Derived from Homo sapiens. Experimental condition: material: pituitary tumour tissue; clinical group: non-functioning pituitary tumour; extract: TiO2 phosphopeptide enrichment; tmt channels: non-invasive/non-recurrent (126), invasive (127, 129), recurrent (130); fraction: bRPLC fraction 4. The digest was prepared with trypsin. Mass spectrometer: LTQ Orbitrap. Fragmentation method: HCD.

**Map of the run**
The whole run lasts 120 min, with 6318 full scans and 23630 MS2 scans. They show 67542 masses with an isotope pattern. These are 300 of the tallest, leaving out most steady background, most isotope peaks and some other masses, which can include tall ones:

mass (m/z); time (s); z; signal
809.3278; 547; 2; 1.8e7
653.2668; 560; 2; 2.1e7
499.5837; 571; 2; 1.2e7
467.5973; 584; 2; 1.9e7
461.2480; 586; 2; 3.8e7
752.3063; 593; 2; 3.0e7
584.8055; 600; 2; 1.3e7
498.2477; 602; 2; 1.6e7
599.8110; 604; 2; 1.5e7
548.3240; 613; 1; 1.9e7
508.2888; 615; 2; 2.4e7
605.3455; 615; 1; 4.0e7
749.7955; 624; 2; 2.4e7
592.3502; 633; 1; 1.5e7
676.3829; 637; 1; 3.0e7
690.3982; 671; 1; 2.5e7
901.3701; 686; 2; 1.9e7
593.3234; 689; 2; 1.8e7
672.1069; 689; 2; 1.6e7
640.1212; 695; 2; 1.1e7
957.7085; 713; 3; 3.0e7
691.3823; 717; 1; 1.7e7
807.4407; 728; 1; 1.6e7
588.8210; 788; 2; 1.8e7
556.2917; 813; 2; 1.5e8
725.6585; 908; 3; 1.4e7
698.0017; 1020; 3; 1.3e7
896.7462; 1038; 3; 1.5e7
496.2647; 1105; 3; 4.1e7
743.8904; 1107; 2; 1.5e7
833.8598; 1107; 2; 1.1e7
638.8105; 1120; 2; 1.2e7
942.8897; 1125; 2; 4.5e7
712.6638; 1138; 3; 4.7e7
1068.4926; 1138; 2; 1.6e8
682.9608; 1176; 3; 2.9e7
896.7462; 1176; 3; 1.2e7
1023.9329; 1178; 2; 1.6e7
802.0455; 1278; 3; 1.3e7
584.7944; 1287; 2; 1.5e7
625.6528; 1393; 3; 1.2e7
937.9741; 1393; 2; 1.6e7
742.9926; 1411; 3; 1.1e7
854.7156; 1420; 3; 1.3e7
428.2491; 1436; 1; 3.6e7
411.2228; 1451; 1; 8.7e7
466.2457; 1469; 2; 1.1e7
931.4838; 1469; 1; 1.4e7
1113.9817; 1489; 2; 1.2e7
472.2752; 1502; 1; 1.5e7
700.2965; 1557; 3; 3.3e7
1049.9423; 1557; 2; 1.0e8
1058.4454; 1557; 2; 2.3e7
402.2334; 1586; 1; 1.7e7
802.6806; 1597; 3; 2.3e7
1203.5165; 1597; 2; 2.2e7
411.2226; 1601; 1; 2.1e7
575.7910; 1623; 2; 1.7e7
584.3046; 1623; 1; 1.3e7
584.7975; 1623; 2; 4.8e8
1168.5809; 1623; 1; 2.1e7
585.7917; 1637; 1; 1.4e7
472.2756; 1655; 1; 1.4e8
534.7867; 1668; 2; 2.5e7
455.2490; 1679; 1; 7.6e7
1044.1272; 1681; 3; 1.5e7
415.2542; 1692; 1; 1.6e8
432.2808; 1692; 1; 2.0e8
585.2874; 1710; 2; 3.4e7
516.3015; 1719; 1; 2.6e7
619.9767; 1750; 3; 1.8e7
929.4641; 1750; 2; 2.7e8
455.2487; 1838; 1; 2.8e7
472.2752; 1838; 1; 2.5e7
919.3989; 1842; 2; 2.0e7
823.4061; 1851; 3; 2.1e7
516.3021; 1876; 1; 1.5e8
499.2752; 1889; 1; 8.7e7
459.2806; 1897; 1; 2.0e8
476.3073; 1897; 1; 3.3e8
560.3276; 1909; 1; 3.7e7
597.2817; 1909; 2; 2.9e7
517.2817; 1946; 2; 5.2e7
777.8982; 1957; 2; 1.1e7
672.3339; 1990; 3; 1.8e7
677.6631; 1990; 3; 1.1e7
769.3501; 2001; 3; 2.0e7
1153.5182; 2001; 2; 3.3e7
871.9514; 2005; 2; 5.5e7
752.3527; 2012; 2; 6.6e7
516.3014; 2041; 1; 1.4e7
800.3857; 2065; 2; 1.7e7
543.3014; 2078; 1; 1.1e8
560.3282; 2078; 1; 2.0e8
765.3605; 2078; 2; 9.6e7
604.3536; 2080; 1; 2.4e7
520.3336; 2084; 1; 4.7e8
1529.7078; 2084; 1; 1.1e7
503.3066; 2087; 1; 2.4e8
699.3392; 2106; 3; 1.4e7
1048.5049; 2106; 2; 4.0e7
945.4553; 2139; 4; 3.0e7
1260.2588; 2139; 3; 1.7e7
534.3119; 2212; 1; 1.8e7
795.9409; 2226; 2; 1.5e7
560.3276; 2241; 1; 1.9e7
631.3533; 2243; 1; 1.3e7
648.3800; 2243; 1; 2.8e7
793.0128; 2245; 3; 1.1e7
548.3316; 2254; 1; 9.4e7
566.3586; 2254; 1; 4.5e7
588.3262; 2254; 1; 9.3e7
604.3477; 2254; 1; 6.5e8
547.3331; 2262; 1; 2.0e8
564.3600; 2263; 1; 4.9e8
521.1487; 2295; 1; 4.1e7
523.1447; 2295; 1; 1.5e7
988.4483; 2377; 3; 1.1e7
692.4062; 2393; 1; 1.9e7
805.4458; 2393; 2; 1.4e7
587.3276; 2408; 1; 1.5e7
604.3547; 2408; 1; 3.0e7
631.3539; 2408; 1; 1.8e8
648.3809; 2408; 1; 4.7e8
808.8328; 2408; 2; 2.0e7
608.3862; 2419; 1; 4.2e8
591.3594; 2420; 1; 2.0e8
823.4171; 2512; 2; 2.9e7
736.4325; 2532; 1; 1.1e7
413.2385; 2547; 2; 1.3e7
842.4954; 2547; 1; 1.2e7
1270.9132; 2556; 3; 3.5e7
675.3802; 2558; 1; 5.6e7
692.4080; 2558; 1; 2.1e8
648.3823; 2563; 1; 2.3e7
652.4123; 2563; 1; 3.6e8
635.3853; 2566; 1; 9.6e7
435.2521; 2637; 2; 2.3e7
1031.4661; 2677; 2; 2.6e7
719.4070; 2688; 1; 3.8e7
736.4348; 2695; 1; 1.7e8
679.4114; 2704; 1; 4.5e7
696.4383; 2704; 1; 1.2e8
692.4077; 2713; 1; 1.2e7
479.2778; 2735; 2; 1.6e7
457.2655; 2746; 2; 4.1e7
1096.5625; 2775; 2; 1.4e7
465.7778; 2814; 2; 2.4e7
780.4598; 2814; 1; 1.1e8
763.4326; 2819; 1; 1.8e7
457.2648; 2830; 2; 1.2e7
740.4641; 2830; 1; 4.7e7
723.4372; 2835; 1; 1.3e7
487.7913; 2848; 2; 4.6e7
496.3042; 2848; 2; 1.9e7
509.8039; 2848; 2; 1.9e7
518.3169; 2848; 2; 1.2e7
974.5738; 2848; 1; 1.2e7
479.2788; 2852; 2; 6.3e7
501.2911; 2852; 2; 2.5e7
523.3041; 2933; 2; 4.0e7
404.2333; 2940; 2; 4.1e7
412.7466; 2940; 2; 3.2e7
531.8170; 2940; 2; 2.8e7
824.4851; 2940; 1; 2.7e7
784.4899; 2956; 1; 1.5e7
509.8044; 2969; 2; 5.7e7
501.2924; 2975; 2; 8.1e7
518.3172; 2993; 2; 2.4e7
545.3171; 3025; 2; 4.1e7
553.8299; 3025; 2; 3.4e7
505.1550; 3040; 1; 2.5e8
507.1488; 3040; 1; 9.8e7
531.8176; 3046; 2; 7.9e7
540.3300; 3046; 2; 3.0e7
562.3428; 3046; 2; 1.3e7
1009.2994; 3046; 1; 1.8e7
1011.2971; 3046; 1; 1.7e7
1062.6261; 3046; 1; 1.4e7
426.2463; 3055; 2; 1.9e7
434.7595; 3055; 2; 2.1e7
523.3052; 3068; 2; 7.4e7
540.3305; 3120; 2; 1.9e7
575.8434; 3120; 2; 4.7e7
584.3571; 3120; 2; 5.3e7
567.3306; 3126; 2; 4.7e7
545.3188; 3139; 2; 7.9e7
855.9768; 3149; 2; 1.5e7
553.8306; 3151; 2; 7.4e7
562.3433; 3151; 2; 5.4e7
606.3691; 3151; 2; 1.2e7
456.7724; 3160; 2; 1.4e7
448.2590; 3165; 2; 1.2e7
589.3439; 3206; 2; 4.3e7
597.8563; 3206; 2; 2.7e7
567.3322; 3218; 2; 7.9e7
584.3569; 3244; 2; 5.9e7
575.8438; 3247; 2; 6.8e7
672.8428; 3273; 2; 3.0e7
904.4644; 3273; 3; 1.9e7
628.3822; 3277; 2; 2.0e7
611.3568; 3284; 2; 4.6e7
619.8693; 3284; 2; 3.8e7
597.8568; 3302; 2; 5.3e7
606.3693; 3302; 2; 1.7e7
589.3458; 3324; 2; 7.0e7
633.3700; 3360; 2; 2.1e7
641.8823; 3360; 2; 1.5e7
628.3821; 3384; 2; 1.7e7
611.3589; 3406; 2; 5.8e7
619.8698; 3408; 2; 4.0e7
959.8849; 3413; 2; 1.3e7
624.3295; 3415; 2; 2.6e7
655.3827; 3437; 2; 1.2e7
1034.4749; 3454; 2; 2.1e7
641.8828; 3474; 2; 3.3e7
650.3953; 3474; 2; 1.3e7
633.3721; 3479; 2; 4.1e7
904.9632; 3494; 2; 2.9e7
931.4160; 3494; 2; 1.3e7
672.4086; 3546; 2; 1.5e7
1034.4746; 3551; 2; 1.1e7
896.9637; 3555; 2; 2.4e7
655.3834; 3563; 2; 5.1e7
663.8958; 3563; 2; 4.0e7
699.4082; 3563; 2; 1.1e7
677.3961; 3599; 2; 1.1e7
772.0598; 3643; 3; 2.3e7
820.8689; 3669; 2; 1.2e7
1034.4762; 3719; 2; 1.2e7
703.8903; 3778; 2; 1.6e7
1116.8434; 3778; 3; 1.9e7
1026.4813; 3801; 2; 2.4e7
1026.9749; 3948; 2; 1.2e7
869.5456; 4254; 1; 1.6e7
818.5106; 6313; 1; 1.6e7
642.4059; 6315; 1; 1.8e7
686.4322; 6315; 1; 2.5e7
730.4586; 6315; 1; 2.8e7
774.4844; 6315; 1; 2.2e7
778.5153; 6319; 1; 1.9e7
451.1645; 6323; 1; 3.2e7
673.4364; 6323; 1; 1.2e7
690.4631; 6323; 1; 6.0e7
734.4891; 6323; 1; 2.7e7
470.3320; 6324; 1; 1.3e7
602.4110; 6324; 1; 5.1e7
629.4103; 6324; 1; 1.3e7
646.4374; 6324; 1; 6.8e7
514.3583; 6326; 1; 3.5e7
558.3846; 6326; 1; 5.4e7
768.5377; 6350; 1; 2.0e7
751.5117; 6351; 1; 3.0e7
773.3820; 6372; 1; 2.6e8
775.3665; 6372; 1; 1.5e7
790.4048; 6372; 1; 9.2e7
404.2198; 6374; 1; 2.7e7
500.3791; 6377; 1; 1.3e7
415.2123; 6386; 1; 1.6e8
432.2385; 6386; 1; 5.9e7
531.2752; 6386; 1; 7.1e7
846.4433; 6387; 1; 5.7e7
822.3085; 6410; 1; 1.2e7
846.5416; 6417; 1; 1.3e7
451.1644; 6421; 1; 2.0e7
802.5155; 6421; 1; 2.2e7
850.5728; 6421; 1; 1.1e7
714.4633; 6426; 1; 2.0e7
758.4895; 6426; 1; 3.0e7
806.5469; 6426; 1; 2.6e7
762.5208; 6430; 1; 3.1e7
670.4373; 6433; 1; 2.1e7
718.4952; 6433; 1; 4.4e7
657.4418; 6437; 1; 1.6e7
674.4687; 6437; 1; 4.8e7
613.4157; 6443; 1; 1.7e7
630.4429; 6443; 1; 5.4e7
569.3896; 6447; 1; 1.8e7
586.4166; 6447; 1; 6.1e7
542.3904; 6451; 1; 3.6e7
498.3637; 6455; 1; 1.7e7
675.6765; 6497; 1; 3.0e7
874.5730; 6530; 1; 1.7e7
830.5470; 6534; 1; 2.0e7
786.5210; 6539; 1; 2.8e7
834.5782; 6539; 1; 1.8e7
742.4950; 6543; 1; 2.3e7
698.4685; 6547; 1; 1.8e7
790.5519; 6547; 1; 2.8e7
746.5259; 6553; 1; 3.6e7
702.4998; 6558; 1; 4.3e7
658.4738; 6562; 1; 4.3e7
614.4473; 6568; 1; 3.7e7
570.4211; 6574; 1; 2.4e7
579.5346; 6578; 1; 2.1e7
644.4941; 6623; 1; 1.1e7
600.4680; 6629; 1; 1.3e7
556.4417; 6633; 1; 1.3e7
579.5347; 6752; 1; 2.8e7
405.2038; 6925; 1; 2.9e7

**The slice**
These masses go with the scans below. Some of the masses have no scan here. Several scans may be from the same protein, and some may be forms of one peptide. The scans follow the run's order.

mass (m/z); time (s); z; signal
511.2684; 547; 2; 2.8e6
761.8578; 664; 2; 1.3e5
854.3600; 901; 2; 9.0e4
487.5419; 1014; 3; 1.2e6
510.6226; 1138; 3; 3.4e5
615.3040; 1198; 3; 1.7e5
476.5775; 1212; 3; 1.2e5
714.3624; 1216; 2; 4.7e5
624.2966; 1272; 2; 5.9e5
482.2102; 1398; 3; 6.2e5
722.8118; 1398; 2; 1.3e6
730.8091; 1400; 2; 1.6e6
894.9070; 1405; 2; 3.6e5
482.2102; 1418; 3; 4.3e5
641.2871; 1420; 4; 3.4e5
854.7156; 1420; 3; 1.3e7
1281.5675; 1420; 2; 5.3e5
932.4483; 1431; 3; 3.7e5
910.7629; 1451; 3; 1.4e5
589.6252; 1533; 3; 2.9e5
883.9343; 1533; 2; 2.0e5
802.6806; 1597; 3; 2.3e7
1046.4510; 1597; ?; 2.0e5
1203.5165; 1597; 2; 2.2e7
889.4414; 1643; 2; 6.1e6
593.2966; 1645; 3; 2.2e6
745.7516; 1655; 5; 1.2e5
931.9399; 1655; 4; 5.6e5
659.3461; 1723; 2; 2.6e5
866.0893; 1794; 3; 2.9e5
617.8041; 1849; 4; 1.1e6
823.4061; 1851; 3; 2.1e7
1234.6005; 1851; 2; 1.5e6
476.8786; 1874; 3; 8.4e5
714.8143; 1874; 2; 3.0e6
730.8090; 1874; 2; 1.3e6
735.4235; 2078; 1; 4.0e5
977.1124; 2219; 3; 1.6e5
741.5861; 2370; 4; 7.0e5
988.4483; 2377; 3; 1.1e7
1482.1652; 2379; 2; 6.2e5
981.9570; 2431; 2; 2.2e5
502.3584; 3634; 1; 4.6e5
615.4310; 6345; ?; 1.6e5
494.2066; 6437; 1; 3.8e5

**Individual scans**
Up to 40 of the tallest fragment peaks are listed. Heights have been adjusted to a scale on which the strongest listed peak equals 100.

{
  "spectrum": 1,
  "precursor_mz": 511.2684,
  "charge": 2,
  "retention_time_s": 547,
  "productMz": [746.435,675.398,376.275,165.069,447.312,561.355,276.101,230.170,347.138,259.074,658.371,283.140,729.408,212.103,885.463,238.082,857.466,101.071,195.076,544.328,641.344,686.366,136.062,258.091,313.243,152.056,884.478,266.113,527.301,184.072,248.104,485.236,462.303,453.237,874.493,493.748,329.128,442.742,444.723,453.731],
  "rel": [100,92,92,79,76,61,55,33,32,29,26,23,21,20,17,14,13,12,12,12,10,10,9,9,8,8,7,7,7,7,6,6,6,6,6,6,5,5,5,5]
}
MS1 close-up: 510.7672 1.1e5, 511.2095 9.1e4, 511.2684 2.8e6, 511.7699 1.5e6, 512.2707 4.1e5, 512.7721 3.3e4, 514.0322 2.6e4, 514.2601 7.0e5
ID: M(+15.99)QANNAK(+229.16)
Est. probability: 0.99
Assignments:
101.07 Q immonium
212.10 b2-CH4SO
230.17 intact tag
248.10 a2
258.09 b2-H2O
259.07 b2-NH3
276.10 b2
283.14 b3-CH4SO
329.13 b3-H2O
347.14 b3
376.28 y1
447.31 y2
544.33 y3-NH3
561.36 y3
658.37 y4-NH3
675.40 y4
729.41 y5-NH3
746.44 y5
857.47 y6-NH3
874.49 y6

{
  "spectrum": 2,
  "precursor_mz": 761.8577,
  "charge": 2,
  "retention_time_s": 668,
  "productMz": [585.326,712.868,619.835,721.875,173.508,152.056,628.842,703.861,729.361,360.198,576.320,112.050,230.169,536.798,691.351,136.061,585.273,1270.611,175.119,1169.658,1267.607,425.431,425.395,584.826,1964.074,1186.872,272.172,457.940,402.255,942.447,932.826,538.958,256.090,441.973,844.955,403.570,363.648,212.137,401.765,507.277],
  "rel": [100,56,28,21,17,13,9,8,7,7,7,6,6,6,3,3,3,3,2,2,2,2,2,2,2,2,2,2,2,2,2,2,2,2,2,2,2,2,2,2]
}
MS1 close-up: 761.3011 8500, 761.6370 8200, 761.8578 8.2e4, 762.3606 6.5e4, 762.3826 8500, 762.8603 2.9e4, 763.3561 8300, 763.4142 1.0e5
ID: no reliable match

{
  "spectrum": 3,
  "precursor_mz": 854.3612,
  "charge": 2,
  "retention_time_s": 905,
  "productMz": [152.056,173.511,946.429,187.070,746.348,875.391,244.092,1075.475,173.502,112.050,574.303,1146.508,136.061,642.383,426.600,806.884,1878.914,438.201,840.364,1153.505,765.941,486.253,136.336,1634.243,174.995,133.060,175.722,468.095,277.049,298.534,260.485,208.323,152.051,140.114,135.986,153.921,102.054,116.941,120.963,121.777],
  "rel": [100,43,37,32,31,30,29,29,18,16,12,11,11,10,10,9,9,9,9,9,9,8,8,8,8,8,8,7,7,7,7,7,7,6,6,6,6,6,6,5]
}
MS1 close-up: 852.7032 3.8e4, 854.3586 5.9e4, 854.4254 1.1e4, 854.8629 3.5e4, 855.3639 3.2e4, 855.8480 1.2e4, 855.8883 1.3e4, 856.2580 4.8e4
ID: (+229.16)-DTQGDEAEAGEGGEN
Est. probability: 0.99
Assignments:
102.05 E immonium
133.06 y1
244.09 y2-H2O
574.30 b3
746.35 b5
875.39 b6
946.43 b7
1075.48 b8
1146.51 b9

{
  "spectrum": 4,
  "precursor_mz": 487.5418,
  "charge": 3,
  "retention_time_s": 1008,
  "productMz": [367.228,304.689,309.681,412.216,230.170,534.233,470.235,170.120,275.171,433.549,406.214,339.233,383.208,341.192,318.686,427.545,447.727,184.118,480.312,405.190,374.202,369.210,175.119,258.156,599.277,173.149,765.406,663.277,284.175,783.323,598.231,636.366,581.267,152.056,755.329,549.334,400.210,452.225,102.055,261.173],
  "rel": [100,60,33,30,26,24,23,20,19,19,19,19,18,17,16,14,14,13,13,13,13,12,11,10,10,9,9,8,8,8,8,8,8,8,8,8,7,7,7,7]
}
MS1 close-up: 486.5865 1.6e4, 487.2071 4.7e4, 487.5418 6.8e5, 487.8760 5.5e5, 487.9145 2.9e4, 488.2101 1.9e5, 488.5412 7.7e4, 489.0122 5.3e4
ID: (+229.16)-HLS(+79.97)SEEM(+15.99)M(+15.99)R
Est. probability: 0.50
Other possibilities: (+229.16)-HLSS(+79.97)EEM(+15.99)M(+15.99)R (prob. 0.45)
Assignments (first sequence):
102.06 E immonium
175.12 y1
184.12 b1++
230.17 intact tag
258.16 y2-CH4SO
275.17 b3-H3PO4++
318.69 b4-H3PO4++
339.23 a1
367.23 b1
383.21 b5-H3PO4++
405.19 y3-CH4SO
447.73 b6-H3PO4++
480.31 b2
534.23 y4-CH4SO
549.33 b3-H3PO4
598.23 y4
636.37 b4-H3PO4
663.28 y5-CH4SO
765.41 b5-H3PO4

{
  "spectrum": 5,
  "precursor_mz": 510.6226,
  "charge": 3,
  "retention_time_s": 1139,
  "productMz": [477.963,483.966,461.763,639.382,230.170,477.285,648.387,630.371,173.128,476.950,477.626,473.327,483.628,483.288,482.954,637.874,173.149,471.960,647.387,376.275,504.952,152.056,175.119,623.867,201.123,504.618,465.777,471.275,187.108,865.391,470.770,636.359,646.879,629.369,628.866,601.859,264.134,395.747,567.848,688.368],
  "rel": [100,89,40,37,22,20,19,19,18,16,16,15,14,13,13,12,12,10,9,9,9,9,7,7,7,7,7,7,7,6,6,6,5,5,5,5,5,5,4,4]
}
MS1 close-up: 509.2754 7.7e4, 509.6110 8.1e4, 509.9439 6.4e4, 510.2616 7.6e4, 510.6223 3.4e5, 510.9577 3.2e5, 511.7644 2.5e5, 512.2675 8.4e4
ID: (+229.16)-S(+79.97)K(+229.16)ESSPK(+229.16)
Est. probability: 0.40
Other possibilities: (+229.16)-SK(+229.16)ESS(+79.97)PK(+229.16) (prob. 0.35); (+229.16)-SK(+229.16)ES(+79.97)SPK(+229.16) (prob. 0.15)
Assignments (first sequence):
230.17 intact tag
376.28 y1
473.33 y2
477.96 precursor-H3PO4+++
504.62 precursor-H2O+++
504.95 precursor-NH3+++
630.37 y4-NH3
647.39 y4

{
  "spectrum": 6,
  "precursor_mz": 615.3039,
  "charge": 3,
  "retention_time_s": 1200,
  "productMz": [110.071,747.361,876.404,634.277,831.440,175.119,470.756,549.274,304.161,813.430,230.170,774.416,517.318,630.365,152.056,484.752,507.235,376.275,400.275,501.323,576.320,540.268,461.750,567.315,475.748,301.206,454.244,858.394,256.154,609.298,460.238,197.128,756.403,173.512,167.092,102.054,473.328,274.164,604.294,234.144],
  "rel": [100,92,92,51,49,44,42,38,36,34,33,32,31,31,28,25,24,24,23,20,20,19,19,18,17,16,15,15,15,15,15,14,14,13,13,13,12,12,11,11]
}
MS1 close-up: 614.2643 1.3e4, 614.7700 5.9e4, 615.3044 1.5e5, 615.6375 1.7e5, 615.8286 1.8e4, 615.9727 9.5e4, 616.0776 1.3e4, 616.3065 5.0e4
ID: no reliable match

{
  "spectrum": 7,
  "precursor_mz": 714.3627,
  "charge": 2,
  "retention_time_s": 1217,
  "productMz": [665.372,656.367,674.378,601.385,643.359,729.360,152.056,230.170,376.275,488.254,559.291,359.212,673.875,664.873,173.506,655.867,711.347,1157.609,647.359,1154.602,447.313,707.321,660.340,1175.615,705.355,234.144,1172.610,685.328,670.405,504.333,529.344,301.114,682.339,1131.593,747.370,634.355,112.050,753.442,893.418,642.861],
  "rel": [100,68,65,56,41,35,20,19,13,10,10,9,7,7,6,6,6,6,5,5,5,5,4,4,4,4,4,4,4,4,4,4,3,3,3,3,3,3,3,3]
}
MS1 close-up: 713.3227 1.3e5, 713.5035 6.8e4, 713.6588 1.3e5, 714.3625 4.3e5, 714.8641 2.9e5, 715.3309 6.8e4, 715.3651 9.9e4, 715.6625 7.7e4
ID: (+229.16)-EEATS(+79.97)PGAK(+229.16)
Est. probability: 0.99
Assignments:
230.17 intact tag
359.21 b1
376.28 y1
447.31 y2
488.25 b2
504.33 y3
559.29 b3
601.39 y4
660.34 b4
665.37 precursor-H3PO4++
670.41 y5-H3PO4
705.36 precursor-H2O++
729.36 b5-H3PO4

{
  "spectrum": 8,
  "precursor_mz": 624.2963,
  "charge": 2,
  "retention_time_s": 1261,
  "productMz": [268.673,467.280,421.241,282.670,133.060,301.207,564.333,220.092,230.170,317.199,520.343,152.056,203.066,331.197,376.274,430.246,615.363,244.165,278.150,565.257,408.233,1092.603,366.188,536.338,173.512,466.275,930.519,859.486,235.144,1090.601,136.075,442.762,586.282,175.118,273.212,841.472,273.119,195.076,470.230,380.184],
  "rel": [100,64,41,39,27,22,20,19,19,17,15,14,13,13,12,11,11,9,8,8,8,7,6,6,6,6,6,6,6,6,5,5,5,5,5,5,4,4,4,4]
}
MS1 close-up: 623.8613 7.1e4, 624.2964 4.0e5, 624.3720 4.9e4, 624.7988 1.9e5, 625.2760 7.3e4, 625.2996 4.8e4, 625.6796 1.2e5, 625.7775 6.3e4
ID: (+229.16)-APS(+79.97)PPPTASN
Est. probability: 0.99
Assignments:
133.06 y1
203.07 y2-NH3
220.09 y2
230.17 intact tag
273.12 y3-H2O
273.21 a1
301.21 b1
467.28 b3-H3PO4
564.33 b4-H3PO4
565.26 b3
586.28 y6
859.49 b7-H3PO4
930.52 b8-H3PO4

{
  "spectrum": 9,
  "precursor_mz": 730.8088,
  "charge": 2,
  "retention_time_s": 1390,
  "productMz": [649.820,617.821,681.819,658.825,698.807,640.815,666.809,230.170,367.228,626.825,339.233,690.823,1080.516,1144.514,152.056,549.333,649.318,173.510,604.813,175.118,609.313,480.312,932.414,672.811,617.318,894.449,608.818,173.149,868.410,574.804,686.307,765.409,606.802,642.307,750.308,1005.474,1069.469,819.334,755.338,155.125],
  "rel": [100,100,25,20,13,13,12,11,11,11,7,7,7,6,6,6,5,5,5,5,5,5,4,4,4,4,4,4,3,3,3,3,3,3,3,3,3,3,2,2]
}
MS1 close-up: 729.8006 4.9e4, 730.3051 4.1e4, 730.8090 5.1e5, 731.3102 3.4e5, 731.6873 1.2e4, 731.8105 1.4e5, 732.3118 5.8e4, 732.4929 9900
ID: (+229.16)-HLS(+79.97)SEEM(+15.99)M(+15.99)R
Est. probability: 0.70
Other possibilities: (+229.16)-HLSS(+79.97)EEM(+15.99)M(+15.99)R (prob. 0.20)
Assignments (first sequence):
175.12 y1
230.17 intact tag
339.23 a1
367.23 b1
480.31 b2
549.33 b3-H3PO4
681.82 precursor-H3PO4++
698.81 precursor-CH4SO++
750.31 y6-CH4SO
765.41 b5-H3PO4
894.45 b6-H3PO4

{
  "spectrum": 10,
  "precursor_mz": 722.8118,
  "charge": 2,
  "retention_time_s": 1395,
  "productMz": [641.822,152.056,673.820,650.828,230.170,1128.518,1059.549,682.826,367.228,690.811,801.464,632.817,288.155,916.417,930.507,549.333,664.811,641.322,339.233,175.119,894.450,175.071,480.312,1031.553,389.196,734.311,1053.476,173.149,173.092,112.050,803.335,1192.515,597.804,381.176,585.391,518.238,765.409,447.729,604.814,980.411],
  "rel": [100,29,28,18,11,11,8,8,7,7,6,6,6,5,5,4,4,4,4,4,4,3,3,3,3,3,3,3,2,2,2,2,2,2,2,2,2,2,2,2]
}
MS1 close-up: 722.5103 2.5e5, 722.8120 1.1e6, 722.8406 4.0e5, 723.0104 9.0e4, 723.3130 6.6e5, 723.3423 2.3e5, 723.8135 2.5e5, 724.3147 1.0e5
ID: (+229.16)-HLS(+79.97)SEEMM(+15.99)R
Est. probability: 0.40
Other possibilities: (+229.16)-HLS(+79.97)SEEM(+15.99)MR (prob. 0.40); (+229.16)-HLSS(+79.97)EEM(+15.99)MR (prob. 0.20)
Assignments (first sequence):
175.12 y1
230.17 intact tag
339.23 a1
367.23 b1
389.20 y3-CH4SO
447.73 b6-H3PO4++
480.31 b2
518.24 y4-CH4SO
549.33 b3-H3PO4
673.82 precursor-H3PO4++
690.81 precursor-CH4SO++
734.31 y6-CH4SO
765.41 b5-H3PO4
894.45 b6-H3PO4
980.41 y8-H3PO4

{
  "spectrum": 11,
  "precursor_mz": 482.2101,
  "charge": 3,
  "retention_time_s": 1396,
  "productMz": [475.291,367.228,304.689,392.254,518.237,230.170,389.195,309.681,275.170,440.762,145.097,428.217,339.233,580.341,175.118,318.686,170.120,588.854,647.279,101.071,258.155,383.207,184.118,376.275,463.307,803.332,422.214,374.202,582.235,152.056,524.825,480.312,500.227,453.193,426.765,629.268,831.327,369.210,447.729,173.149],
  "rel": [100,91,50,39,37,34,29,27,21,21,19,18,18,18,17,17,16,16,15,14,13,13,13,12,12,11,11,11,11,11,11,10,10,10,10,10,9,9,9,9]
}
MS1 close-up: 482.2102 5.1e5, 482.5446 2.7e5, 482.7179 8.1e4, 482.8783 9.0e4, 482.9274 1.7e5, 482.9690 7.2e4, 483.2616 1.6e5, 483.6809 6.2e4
ID: (+229.16)-HLS(+79.97)SEEMM(+15.99)R
Est. probability: 0.55
Other possibilities: (+229.16)-HLS(+79.97)SEEM(+15.99)MR (prob. 0.35); (+229.16)-HLSS(+79.97)EEMM(+15.99)R (prob. 0.10)
Assignments (first sequence):
175.12 y1
184.12 b1++
230.17 intact tag
258.16 y2-CH4SO
275.17 b3-H3PO4++
318.69 b4-H3PO4++
339.23 a1
367.23 b1
383.21 b5-H3PO4++
389.20 y3-CH4SO
447.73 b6-H3PO4++
453.19 y3
480.31 b2
518.24 y4-CH4SO
582.24 y4
647.28 y5-CH4SO

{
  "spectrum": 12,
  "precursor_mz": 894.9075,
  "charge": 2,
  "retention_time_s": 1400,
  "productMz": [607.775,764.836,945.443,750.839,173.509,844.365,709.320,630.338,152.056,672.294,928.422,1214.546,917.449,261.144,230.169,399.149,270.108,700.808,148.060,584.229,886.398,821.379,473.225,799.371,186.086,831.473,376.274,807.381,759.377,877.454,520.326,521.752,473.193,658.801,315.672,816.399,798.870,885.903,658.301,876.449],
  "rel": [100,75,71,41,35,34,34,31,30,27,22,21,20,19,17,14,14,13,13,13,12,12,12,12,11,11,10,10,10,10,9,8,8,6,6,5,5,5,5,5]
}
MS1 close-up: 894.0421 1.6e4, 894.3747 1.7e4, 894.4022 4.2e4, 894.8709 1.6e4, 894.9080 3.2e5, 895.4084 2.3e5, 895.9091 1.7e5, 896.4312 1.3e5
ID: (+229.16)-REDEGEPGDEGQLE
Est. probability: 0.99
Assignments:
148.06 y1
186.09 int GQ
230.17 intact tag
261.14 y2
270.11 int PGD
399.15 int EPGD
521.75 b7++
584.23 int PGDEGQ
607.78 b9++
630.34 b3
672.29 b10++
700.81 b11++
759.38 b4
764.84 b12++
799.37 b5-NH3
816.40 b5
821.38 b13++
844.37 y8
885.90 precursor-H2O++
886.40 precursor-NH3++
917.45 a6
928.42 b6-NH3
945.44 b6
1214.55 b9

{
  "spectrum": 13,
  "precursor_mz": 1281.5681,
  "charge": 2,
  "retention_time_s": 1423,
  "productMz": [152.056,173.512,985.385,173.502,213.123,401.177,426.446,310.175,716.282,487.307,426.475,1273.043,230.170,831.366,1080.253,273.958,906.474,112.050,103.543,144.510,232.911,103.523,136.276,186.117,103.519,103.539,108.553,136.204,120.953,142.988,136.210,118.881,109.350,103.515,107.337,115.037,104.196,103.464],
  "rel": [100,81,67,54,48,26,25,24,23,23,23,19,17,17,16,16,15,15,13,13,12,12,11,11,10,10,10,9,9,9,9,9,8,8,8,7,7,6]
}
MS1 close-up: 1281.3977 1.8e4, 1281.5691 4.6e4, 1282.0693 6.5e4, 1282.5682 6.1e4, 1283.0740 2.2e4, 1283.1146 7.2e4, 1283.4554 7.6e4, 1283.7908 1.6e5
ID: REDEGEPGDEGQLEDEGSQEK(+229.16)
Est. probability: 0.60
Assignments:
230.17 intact tag
401.18 b3
487.31 y2-H2O
716.28 b6
906.47 y6
985.39 b9
1273.04 precursor-NH3++

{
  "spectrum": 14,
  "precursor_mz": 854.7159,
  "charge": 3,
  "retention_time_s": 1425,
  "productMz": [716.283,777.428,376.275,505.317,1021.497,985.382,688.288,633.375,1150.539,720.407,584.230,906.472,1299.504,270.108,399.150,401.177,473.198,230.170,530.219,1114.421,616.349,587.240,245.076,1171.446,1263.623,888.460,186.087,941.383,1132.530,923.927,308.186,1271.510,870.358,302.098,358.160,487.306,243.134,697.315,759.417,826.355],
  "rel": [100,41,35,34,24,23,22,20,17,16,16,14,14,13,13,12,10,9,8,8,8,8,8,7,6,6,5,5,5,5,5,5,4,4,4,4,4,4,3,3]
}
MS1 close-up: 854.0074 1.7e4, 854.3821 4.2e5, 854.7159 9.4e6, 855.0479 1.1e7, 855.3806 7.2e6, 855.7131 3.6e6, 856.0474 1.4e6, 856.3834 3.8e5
ID: REDEGEPGDEGQLEDEGSQEK(+229.16)
Est. probability: 0.99
Assignments:
186.09 int GQ
230.17 intact tag
243.13 int LE
245.08 int ED
270.11 int PGD
302.10 int DEG
308.19 y3-H2O++
358.16 int LED
376.28 y1
399.15 int EPGD
401.18 b3
487.31 y2-H2O
505.32 y2
530.22 b4
584.23 int PGDEGQ
587.24 b5
616.35 y3-NH3
633.38 y3
688.29 a6
716.28 b6
720.41 y4
759.42 y5-H2O
777.43 y5
870.36 b8
888.46 y6-H2O
906.47 y6
923.93 y15++
985.38 b9
1021.50 y7
1114.42 b10
1132.53 y8-H2O
1150.54 y8
1171.45 b11
1263.62 y9
1271.51 a12
1299.50 b12

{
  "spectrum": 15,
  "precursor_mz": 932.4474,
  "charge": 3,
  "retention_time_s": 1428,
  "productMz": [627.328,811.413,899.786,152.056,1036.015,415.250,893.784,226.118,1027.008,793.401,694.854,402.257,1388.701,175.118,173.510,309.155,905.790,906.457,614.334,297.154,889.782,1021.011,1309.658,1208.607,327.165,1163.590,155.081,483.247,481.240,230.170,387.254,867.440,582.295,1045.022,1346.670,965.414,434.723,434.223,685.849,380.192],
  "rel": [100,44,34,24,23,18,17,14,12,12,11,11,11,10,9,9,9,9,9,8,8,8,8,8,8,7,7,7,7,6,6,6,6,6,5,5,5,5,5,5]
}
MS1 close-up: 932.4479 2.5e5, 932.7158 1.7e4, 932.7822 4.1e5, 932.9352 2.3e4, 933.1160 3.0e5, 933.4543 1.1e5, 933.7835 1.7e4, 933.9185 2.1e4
ID: (+229.16)-GGAPDPSPGATATPGAPAQPSS(+79.97)PDARR
Est. probability: 0.70
Other possibilities: (+229.16)-GGAPDPSPGATATPGAPAQPS(+79.97)SPDARR (prob. 0.20)
Assignments (first sequence):
155.08 int PG
175.12 y1
226.12 int QP
230.17 intact tag
297.15 int PAQ
327.17 int PGAT
387.25 a3
402.26 y3
415.25 b3
434.22 y8-H3PO4++
434.72 y8-H3PO4++ M+1
481.24 int PAQPS
582.30 y11-H3PO4++
614.33 y5
627.33 b5
694.85 y14-H3PO4++
793.40 b7-H2O
811.41 b7
867.44 y8-H3PO4
899.79 precursor-H3PO4+++
965.41 y8
1036.02 y22-H3PO4++
1163.59 y11-H3PO4
1208.61 b12
1309.66 b13
1388.70 b14-H2O

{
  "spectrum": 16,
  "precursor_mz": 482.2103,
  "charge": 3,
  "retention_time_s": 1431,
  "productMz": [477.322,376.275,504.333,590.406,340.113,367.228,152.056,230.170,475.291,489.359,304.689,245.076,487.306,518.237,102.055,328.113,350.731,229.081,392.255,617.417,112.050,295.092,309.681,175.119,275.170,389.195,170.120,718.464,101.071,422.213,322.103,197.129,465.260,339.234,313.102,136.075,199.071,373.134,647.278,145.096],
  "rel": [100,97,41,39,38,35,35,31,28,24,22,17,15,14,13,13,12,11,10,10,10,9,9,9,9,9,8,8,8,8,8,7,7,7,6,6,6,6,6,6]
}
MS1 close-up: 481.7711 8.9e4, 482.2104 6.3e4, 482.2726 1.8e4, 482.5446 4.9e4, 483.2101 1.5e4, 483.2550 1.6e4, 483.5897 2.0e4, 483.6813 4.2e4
ID: (+229.16)-HLS(+79.97)SEEM(+15.99)MR
Est. probability: 0.45
Other possibilities: (+229.16)-HLS(+79.97)SEEMM(+15.99)R (prob. 0.40)
Assignments (first sequence):
102.06 E immonium
175.12 y1
230.17 intact tag
275.17 b3-H3PO4++
339.23 a1
367.23 b1
389.20 y3-CH4SO
518.24 y4-CH4SO
647.28 y5-CH4SO

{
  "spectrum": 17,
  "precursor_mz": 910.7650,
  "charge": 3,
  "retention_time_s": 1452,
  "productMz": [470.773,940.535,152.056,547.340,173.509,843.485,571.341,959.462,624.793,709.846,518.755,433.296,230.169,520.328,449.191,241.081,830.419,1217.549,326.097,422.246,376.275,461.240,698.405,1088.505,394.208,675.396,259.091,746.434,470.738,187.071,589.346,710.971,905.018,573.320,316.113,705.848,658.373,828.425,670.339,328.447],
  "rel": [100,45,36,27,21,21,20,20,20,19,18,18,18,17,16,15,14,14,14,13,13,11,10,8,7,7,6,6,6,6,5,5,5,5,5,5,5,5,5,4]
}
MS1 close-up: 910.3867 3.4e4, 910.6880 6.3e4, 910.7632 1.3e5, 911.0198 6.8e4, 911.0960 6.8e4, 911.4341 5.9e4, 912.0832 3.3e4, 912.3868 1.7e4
ID: (+229.16)-AGTNQEEEEGEEEEPPAQGGGK(+229.16)
Est. probability: 0.99
Assignments:
187.07 int EG
230.17 intact tag
241.08 int EE-H2O
259.09 int EE
316.11 int EEG
376.28 y1
394.21 int PPAQ
422.25 y7++
433.30 y2
470.77 y8++
547.34 y4
573.32 b4
658.37 y5-NH3
675.40 y5
746.43 y6
830.42 b6
843.49 y7
940.54 y8
959.46 b7
1088.51 b8
1217.55 b9

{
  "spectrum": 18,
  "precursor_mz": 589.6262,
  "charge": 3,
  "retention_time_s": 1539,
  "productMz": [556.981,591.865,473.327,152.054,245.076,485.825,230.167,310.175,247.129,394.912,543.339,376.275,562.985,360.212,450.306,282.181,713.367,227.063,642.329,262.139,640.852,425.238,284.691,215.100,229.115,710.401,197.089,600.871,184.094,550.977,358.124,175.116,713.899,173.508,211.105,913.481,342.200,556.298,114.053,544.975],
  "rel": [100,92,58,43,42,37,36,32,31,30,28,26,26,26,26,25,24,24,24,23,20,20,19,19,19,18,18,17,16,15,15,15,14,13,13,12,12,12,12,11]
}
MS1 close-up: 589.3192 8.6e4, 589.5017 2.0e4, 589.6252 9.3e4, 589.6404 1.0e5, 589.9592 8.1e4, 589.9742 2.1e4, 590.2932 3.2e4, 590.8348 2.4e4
ID: (+42.01)-AEDEPDAK(+229.16)S(+79.97)PK(+229.16)
Est. probability: 0.99
Assignments:
114.05 b1
215.10 a2
230.17 intact tag
358.12 b3
376.28 y1
450.31 y4-H3PO4++
473.33 y2
485.83 y5-H3PO4++
543.34 y6-H3PO4++
591.87 y7-H3PO4++
640.85 y7++
713.90 y9-H3PO4++

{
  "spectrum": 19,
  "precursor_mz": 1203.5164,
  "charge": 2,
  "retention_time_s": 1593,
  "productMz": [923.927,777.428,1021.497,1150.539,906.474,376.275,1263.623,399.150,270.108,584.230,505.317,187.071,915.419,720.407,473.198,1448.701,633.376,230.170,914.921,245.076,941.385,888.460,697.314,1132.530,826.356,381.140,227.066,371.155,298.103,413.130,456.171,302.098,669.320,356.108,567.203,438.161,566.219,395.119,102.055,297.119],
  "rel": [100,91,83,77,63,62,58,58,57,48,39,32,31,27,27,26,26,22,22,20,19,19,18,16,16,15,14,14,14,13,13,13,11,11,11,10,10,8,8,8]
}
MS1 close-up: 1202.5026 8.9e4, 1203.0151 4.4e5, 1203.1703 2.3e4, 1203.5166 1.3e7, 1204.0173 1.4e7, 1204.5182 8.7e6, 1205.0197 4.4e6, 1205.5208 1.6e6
Against scan 14, the neutral mass is about 156.11 Da lighter. Recurring here: that scan's y3, y4, y5, y6, y7, y8, y9 and y15++. Moved by the same mass: scan 14's b3 to 245.08 (b2 here).
ID: EDEGEPGDEGQLEDEGSQEK(+229.16)
Est. probability: 0.99
Assignments:
102.06 a1
187.07 int EG
227.07 b2-H2O
230.17 intact tag
245.08 b2
270.11 int PGD
302.10 int DEG
356.11 b3-H2O
376.28 y1
399.15 int EPGD
413.13 b4-H2O
456.17 int PGDEG
505.32 y2
584.23 int PGDEGQ
633.38 y3
720.41 y4
777.43 y5
888.46 y6-H2O
906.47 y6
914.92 y15-H2O++
915.42 y15-NH3++
923.93 y15++
1021.50 y7
1132.53 y8-H2O
1150.54 y8
1263.62 y9
1448.70 y11

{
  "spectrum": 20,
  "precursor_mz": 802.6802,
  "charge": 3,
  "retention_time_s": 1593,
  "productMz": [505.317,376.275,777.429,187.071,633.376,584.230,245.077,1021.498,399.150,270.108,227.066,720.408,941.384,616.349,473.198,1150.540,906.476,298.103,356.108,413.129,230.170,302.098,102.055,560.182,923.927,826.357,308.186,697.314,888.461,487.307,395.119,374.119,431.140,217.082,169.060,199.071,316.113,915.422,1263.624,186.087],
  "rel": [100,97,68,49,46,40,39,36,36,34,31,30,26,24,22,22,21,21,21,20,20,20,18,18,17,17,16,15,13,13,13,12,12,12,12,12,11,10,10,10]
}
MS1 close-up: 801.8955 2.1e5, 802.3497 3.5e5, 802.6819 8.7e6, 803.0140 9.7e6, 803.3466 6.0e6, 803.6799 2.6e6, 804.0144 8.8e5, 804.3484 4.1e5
The same neutral mass as scan 19, in a different charge state and at about the same time. The peaks in common include scan 19's y3, y4, y5, y6, y7, y8, y9 and y15++.
ID: EDEGEPGDEGQLEDEGSQEK(+229.16)
Est. probability: 0.99
Assignments:
102.06 a1
169.06 int EG-H2O
186.09 int GQ
187.07 int EG
217.08 a2
227.07 b2-H2O
230.17 intact tag
245.08 b2
270.11 int PGD
298.10 int EGE-H2O
302.10 int DEG
308.19 y3-H2O++
316.11 int EGE
356.11 b3-H2O
374.12 b3
376.28 y1
399.15 int EPGD
413.13 b4-H2O
431.14 b4
487.31 y2-H2O
505.32 y2
560.18 b5
584.23 int PGDEGQ
616.35 y3-NH3
633.38 y3
720.41 y4
777.43 y5
888.46 y6-H2O
906.48 y6
915.42 y15-NH3++
923.93 y15++
1021.50 y7
1150.54 y8
1263.62 y9

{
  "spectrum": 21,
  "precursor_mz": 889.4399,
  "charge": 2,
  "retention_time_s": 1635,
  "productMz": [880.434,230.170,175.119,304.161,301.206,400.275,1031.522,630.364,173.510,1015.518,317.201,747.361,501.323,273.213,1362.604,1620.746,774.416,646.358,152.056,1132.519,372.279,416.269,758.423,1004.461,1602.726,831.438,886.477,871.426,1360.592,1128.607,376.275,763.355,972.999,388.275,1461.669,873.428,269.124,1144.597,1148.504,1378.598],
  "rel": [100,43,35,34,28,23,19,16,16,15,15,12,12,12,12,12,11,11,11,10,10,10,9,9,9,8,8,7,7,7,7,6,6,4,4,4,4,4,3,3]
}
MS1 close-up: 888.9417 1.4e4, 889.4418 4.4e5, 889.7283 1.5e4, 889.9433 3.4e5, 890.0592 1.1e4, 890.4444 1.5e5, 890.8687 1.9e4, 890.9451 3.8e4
ID: (+229.16)-SVTEQGAELSNEER
Est. probability: 0.99
Assignments:
175.12 y1
230.17 intact tag
304.16 y2
317.20 b1
388.28 a2
416.27 b2
646.36 b4
747.36 y6
774.42 b5
831.44 b6
880.43 precursor-H2O++
1004.46 y9
1031.52 b8
1132.52 y10
1144.60 b9
1362.60 y12
1461.67 y13

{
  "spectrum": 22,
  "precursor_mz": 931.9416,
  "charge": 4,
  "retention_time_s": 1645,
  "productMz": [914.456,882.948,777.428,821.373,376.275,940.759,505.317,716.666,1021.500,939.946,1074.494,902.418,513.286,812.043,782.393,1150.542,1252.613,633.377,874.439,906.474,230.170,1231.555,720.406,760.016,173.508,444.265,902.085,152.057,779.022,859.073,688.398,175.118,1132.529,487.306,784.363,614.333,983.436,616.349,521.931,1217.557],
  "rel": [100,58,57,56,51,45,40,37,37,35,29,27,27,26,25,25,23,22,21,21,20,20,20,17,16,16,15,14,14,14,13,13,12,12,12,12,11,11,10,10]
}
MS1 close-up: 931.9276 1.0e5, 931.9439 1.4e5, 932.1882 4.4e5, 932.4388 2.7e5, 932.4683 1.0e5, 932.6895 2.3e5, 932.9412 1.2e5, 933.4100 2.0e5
Relative to scan 14, the neutral mass is about 1162.61 Da heavier. Recurring here: that scan's y1, y2, y3, y4, y5, y6, y7 and y8.
ID: (+229.16)-TEC(+57.02)EGK(+229.16)REDEGEPGDEGQLEDEGSQEK(+229.16)
Est. probability: 0.90
Assignments:
230.17 intact tag
376.28 y1
487.31 y2-H2O
505.32 y2
521.93 b9+++
616.35 y3-NH3
633.38 y3
716.67 b15+++
720.41 y4
777.43 y5
782.39 b9++
821.37 b18+++
859.07 b19+++
902.09 b20+++
902.42 b20+++ M+1
906.47 y6
939.95 b12++
983.44 b22+++
1021.50 y7
1074.49 b15++
1132.53 y8-H2O
1150.54 y8
1231.56 b18++

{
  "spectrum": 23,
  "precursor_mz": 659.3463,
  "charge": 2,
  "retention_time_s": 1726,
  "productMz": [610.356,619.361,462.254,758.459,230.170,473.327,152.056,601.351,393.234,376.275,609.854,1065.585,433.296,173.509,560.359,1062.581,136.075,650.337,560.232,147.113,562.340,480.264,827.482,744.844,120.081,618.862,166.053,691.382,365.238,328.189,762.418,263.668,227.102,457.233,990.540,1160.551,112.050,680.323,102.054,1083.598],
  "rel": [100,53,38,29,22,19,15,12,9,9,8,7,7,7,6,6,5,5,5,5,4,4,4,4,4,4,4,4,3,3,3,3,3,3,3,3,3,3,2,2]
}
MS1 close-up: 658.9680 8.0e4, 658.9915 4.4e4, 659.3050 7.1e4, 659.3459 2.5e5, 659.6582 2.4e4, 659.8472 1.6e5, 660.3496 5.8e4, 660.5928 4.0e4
ID: (+229.16)-YS(+79.97)PTSPK(+229.16)
Est. probability: 0.95
Assignments:
136.08 Y immonium
230.17 intact tag
365.24 a1
376.28 y1
393.23 b1
462.25 b2-H3PO4
473.33 y2
560.23 b2
560.36 y3
610.36 precursor-H3PO4++
650.34 precursor-H2O++
758.46 y5
827.48 y6-H3PO4

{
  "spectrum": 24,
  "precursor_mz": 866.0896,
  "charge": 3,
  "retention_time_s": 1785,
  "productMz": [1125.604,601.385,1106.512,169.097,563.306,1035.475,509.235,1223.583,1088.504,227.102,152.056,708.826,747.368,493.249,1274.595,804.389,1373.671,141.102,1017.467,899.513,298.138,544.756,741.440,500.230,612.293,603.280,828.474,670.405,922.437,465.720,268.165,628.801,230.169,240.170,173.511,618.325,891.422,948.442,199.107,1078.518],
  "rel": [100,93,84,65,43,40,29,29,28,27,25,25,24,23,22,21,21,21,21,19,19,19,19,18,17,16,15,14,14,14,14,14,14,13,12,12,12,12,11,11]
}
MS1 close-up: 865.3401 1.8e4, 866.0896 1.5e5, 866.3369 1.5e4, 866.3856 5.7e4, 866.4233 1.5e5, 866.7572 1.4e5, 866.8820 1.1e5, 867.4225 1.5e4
ID: (+229.16)-AETSEGSGSAPAVPEASAS(+79.97)PK(+229.16)Q
Est. probability: 0.99
Assignments:
141.10 int AP-CO
169.10 int AP
199.11 int PE-CO
227.10 int PE
230.17 intact tag
268.17 int PAV
298.14 int PEA
563.31 y9-H3PO4++
601.39 y3
612.29 y9++
618.33 b4
670.41 y4-H3PO4
741.44 y5-H3PO4
747.37 b5
804.39 b6
828.47 y6-H3PO4
891.42 b7
899.51 y7-H3PO4
948.44 b8
1017.47 b9-H2O
1035.48 b9
1078.52 a10
1088.50 b10-H2O
1106.51 b10
1125.60 y9-H3PO4
1223.58 y9
1274.60 b12
1373.67 b13

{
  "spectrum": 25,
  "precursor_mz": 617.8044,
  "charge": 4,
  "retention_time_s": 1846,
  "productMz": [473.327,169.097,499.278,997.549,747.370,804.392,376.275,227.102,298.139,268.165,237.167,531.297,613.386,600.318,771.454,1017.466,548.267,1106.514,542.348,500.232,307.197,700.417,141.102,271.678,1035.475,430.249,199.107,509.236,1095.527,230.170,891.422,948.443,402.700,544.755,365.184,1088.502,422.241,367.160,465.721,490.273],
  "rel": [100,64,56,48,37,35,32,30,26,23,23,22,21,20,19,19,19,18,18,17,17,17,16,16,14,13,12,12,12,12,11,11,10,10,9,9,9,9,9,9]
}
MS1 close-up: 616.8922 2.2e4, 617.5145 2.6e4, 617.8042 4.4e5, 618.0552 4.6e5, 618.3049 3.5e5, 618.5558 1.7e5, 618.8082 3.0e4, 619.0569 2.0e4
Relative to scan 24, this peptide measures about 128.06 Da lighter. Shared peaks include that scan's b5, b6, b7, b8, b9 and b10. Moved by the same mass, divided by the ion's charge: that scan's y3 to 473.33 (y2 here), y9 to 1095.53 (y8 here), y9++ to 548.27 (y8++ here).
ID: (+229.16)-AETSEGSGSAPAVPEASAS(+79.97)PK(+229.16)
Est. probability: 0.99
Assignments:
141.10 int AP-CO
169.10 int AP
199.11 int PE-CO
227.10 int PE
230.17 intact tag
237.17 y2++
268.17 int PAV
271.68 y3-H3PO4++
298.14 int PEA
307.20 y4-H3PO4++
376.28 y1
430.25 b2
473.33 y2
499.28 y8-H3PO4++
531.30 b3
542.35 y3-H3PO4
548.27 y8++
600.32 b4-H2O
613.39 y4-H3PO4
700.42 y5-H3PO4
747.37 b5
771.45 y6-H3PO4
804.39 b6
891.42 b7
948.44 b8
997.55 y8-H3PO4
1017.47 b9-H2O
1035.48 b9
1088.50 b10-H2O
1095.53 y8
1106.51 b10

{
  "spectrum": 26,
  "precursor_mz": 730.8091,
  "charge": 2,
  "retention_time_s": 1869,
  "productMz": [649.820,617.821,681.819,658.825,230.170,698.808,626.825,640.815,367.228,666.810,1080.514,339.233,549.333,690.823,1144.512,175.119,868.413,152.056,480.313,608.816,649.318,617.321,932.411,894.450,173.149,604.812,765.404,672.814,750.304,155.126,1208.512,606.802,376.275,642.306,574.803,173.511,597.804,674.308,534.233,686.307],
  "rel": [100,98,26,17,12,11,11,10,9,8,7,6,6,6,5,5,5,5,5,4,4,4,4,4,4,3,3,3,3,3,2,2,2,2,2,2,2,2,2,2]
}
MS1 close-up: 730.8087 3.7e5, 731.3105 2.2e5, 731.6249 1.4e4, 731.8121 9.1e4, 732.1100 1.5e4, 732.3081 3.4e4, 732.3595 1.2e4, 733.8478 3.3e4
ID: (+229.16)-HLS(+79.97)SEEM(+15.99)M(+15.99)R
Est. probability: 0.75
Other possibilities: (+229.16)-HLSS(+79.97)EEM(+15.99)M(+15.99)R (prob. 0.20)
Assignments (first sequence):
175.12 y1
230.17 intact tag
339.23 a1
367.23 b1
480.31 b2
534.23 y4-CH4SO
549.33 b3-H3PO4
681.82 precursor-H3PO4++
698.81 precursor-CH4SO++
750.30 y6-CH4SO
765.40 b5-H3PO4
894.45 b6-H3PO4

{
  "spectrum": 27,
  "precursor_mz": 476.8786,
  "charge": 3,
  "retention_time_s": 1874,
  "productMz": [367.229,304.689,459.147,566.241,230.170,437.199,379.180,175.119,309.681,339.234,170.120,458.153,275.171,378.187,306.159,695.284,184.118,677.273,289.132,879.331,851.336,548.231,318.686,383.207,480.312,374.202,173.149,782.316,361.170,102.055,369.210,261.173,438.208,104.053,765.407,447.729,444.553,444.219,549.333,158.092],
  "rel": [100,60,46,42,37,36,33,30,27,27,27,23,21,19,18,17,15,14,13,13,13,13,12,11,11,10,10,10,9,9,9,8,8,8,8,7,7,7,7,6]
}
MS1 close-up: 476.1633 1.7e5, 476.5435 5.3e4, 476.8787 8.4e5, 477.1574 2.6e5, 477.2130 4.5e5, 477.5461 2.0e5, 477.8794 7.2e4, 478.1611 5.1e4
ID: (+229.16)-HLS(+79.97)SEEMMR
Est. probability: 0.99
Assignments:
102.06 E immonium
104.05 M immonium
158.09 y1-NH3
175.12 y1
184.12 b1++
230.17 intact tag
275.17 b3-H3PO4++
289.13 y2-NH3
306.16 y2
318.69 b4-H3PO4++
339.23 a1
367.23 b1
383.21 b5-H3PO4++
437.20 y3
444.22 precursor-H3PO4+++
444.55 precursor-H3PO4+++ M+1
447.73 b6-H3PO4++
480.31 b2
548.23 y4-H2O
549.33 b3-H3PO4
566.24 y4
677.27 y5-H2O
695.28 y5
765.41 b5-H3PO4
782.32 y6
851.34 y7-H3PO4

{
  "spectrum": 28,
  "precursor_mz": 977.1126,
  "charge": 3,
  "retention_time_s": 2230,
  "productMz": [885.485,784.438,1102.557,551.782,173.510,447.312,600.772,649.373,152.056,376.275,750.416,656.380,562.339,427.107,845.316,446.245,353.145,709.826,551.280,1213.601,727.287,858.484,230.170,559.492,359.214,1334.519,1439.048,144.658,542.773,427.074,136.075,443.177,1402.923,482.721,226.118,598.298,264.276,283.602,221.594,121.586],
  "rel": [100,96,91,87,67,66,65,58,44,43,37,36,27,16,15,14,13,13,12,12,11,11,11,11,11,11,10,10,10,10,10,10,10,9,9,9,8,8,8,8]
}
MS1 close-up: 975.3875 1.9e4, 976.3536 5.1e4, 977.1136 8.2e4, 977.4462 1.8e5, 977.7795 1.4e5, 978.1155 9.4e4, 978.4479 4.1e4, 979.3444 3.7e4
ID: (+229.16)-ESPLQTPTEDGSEEPGS(+79.97)ETSDAK(+229.16)
Est. probability: 0.98
Assignments:
230.17 intact tag
359.21 b1
376.28 y1
443.18 int PTED
446.25 b2
447.31 y2
551.78 y9-H3PO4++
562.34 y3
600.77 y9++
649.37 y4
656.38 b4
750.42 y5
784.44 b5
885.49 b6
1102.56 y9-H3PO4

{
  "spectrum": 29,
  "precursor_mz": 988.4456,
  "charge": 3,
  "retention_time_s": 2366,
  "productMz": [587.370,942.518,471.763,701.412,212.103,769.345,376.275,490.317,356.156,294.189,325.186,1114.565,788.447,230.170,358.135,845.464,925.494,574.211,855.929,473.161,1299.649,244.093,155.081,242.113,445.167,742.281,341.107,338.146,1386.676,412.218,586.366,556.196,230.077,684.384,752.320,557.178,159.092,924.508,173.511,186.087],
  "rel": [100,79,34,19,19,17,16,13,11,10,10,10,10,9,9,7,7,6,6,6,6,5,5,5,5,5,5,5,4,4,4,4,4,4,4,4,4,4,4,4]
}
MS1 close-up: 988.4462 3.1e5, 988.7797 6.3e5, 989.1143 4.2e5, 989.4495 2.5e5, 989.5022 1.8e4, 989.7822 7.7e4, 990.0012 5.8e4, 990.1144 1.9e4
ID: NDQDTWDYTNPNLSGQGDPGSNPNK(+229.16)
Est. probability: 0.99
Assignments:
155.08 int PG
159.09 W immonium
186.09 int GQ
212.10 int NP
230.08 b2
230.17 intact tag
242.11 int PGS
244.09 int DQ
294.19 y3++
325.19 int PNL
341.11 b3-NH3
356.16 int PGSN
358.14 b3
376.28 y1
412.22 int PNLS
445.17 a4
471.76 y7++
473.16 b4
490.32 y2
556.20 b5-H2O
557.18 b5-NH3
574.21 b5
587.37 y3
684.38 y4-NH3
701.41 y4
742.28 b6-H2O
788.45 y5
845.46 y6
855.93 y15++
924.51 y7-H2O
925.49 y7-NH3
942.52 y7
1114.57 y9
1299.65 y11
1386.68 y12

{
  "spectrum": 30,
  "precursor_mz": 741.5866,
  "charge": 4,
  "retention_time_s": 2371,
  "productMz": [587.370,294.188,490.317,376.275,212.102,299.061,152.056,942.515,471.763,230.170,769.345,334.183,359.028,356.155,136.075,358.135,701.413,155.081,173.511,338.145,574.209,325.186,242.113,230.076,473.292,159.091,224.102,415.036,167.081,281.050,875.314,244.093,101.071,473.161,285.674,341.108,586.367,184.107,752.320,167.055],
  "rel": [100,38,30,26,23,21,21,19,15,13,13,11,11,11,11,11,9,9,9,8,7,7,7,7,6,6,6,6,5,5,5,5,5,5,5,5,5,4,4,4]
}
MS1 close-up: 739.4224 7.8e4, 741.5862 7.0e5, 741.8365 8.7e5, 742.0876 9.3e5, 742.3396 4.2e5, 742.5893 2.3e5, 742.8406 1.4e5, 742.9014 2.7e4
The same neutral mass as scan 29, at another charge and at about the same time. The peaks in common include that scan's b5, y1, y2, y3, y3++, y4, y7 and y7++.
ID: NDQDTWDYTNPNLSGQGDPGSNPNK(+229.16)
Est. probability: 0.90
Assignments:
101.07 Q immonium
136.08 Y immonium
155.08 int PG
159.09 W immonium
184.11 int NP-CO
212.10 int NP
224.10 int PGS-H2O
230.08 b2
230.17 intact tag
242.11 int PGS
244.09 int DQ
285.67 y3-NH3++
294.19 y3++
325.19 int PNL
341.11 b3-NH3
356.16 int PGSN
358.14 b3
376.28 y1
471.76 y7++
473.16 b4
473.29 y2-NH3
490.32 y2
574.21 b5
587.37 y3
701.41 y4
875.31 b7
942.52 y7

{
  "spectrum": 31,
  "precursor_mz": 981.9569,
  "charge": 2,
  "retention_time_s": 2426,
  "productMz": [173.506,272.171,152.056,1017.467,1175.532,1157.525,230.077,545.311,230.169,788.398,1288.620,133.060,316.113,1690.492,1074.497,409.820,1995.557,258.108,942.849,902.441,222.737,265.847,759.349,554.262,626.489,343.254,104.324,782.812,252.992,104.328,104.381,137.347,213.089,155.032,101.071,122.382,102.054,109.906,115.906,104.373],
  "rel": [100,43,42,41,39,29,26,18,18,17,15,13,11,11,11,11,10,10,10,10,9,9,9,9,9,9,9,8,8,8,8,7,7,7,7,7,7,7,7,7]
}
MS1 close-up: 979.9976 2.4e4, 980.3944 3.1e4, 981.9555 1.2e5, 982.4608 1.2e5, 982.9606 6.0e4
ID: (+229.16)-ISDQDNDGTLNDAELN
Est. probability: 0.99
Assignments:
101.07 Q immonium
102.05 E immonium
133.06 y1
230.17 intact tag
316.11 int DAE
343.25 b1
545.31 b3
788.40 b5
902.44 b6
1017.47 b7
1074.50 b8
1157.53 b9-H2O
1175.53 b9
1288.62 b10

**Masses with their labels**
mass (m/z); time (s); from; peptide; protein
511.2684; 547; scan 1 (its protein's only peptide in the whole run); M(+15.99)QANNAK(+229.16); RPL29 (rests on one peptide)
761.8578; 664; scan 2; unknown; -
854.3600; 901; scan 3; (+229.16)-DTQGDEAEAGEGGEN; YWHAZ
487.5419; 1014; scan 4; (+229.16)-HLS(+79.97)SEEM(+15.99)M(+15.99)R (site uncertain); TCEAL3 (or a close relative)
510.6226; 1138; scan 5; (+229.16)-S(+79.97)K(+229.16)ESSPK(+229.16) (site uncertain); MECP2
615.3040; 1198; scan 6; unknown; -
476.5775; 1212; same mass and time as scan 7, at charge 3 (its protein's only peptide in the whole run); (+229.16)-EEATS(+79.97)PGAK(+229.16); TCF20 (rests on one peptide)
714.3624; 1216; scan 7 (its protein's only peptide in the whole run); (+229.16)-EEATS(+79.97)PGAK(+229.16); TCF20 (rests on one peptide)
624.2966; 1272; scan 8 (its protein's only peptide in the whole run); (+229.16)-APS(+79.97)PPPTASN; MIER1 (rests on one peptide)
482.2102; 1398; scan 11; (+229.16)-HLS(+79.97)SEEMM(+15.99)R (site uncertain); TCEAL3 (or a close relative)
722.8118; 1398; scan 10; (+229.16)-HLS(+79.97)SEEMM(+15.99)R (site uncertain); TCEAL3 (or a close relative)
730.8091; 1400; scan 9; (+229.16)-HLS(+79.97)SEEM(+15.99)M(+15.99)R (site uncertain); TCEAL3 (or a close relative)
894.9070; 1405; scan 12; (+229.16)-REDEGEPGDEGQLE; TCEAL3 (or a close relative)
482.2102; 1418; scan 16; (+229.16)-HLS(+79.97)SEEM(+15.99)MR (site uncertain); TCEAL3 (or a close relative)
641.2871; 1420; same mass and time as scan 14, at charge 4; REDEGEPGDEGQLEDEGSQEK(+229.16); TCEAL3
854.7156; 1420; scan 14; REDEGEPGDEGQLEDEGSQEK(+229.16); TCEAL3
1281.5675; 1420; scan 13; REDEGEPGDEGQLEDEGSQEK(+229.16) (uncertain); TCEAL3, if the peptide is right
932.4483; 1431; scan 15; (+229.16)-GGAPDPSPGATATPGAPAQPSS(+79.97)PDARR (site uncertain); ZBTB7A
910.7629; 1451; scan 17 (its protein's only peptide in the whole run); (+229.16)-AGTNQEEEEGEEEEPPAQGGGK(+229.16); CC2D2A (rests on one peptide)
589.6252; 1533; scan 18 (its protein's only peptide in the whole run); (+42.01)-AEDEPDAK(+229.16)S(+79.97)PK(+229.16); RFX5 (rests on one peptide)
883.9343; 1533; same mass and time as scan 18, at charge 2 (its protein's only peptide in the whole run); (+42.01)-AEDEPDAK(+229.16)S(+79.97)PK(+229.16); RFX5 (rests on one peptide)
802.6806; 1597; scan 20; EDEGEPGDEGQLEDEGSQEK(+229.16); TCEAL3
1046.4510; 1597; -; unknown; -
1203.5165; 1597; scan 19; EDEGEPGDEGQLEDEGSQEK(+229.16); TCEAL3
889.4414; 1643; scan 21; (+229.16)-SVTEQGAELSNEER; YWHAZ
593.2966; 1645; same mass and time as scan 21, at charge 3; (+229.16)-SVTEQGAELSNEER; YWHAZ
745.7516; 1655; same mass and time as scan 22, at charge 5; (+229.16)-TEC(+57.02)EGK(+229.16)REDEGEPGDEGQLEDEGSQEK(+229.16); TCEAL3
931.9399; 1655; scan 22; (+229.16)-TEC(+57.02)EGK(+229.16)REDEGEPGDEGQLEDEGSQEK(+229.16); TCEAL3
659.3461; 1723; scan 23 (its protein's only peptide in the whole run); (+229.16)-YS(+79.97)PTSPK(+229.16); POLR2A (rests on one peptide)
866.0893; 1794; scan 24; (+229.16)-AETSEGSGSAPAVPEASAS(+79.97)PK(+229.16)Q; MECP2
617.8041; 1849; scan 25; (+229.16)-AETSEGSGSAPAVPEASAS(+79.97)PK(+229.16); MECP2
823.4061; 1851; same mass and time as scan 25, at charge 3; (+229.16)-AETSEGSGSAPAVPEASAS(+79.97)PK(+229.16); MECP2
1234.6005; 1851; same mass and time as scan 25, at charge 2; (+229.16)-AETSEGSGSAPAVPEASAS(+79.97)PK(+229.16); MECP2
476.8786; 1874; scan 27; (+229.16)-HLS(+79.97)SEEMMR; TCEAL3 (or a close relative)
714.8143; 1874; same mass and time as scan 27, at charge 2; (+229.16)-HLS(+79.97)SEEMMR; TCEAL3 (or a close relative)
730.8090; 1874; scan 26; (+229.16)-HLS(+79.97)SEEM(+15.99)M(+15.99)R (site uncertain); TCEAL3 (or a close relative)
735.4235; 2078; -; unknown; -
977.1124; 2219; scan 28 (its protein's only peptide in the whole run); (+229.16)-ESPLQTPTEDGSEEPGS(+79.97)ETSDAK(+229.16); MAPT (rests on one peptide)
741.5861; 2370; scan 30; NDQDTWDYTNPNLSGQGDPGSNPNK(+229.16); HNRNPL
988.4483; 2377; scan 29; NDQDTWDYTNPNLSGQGDPGSNPNK(+229.16); HNRNPL
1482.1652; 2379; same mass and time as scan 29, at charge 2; NDQDTWDYTNPNLSGQGDPGSNPNK(+229.16); HNRNPL
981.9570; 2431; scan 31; (+229.16)-ISDQDNDGTLNDAELN; RHOT1
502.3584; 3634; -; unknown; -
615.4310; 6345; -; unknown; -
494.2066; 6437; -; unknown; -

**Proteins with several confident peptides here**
- Scans 3 and 21: 2 peptides of 14-3-3 protein zeta/delta (YWHAZ, P63104). These scans cover residues 28-41 and 231-245 of its 245 residues.
- Scans 4, 9, 10, 11, 12, 14, 16, 19, 20, 22, 26 and 27: 5 peptides of Transcription elongation factor A protein-like 3 (TCEAL3, Q969E4). These scans cover residues 42-68 and 133-141 of its 200 residues. 2 of the peptides could also come from a close relative. Scan 13 may belong here too.
- Scans 5, 24 and 25: 3 peptides of Methyl-CpG-binding protein 2 (MECP2, P51608). These scans cover residues 62-83 and 346-352 of its 486 residues.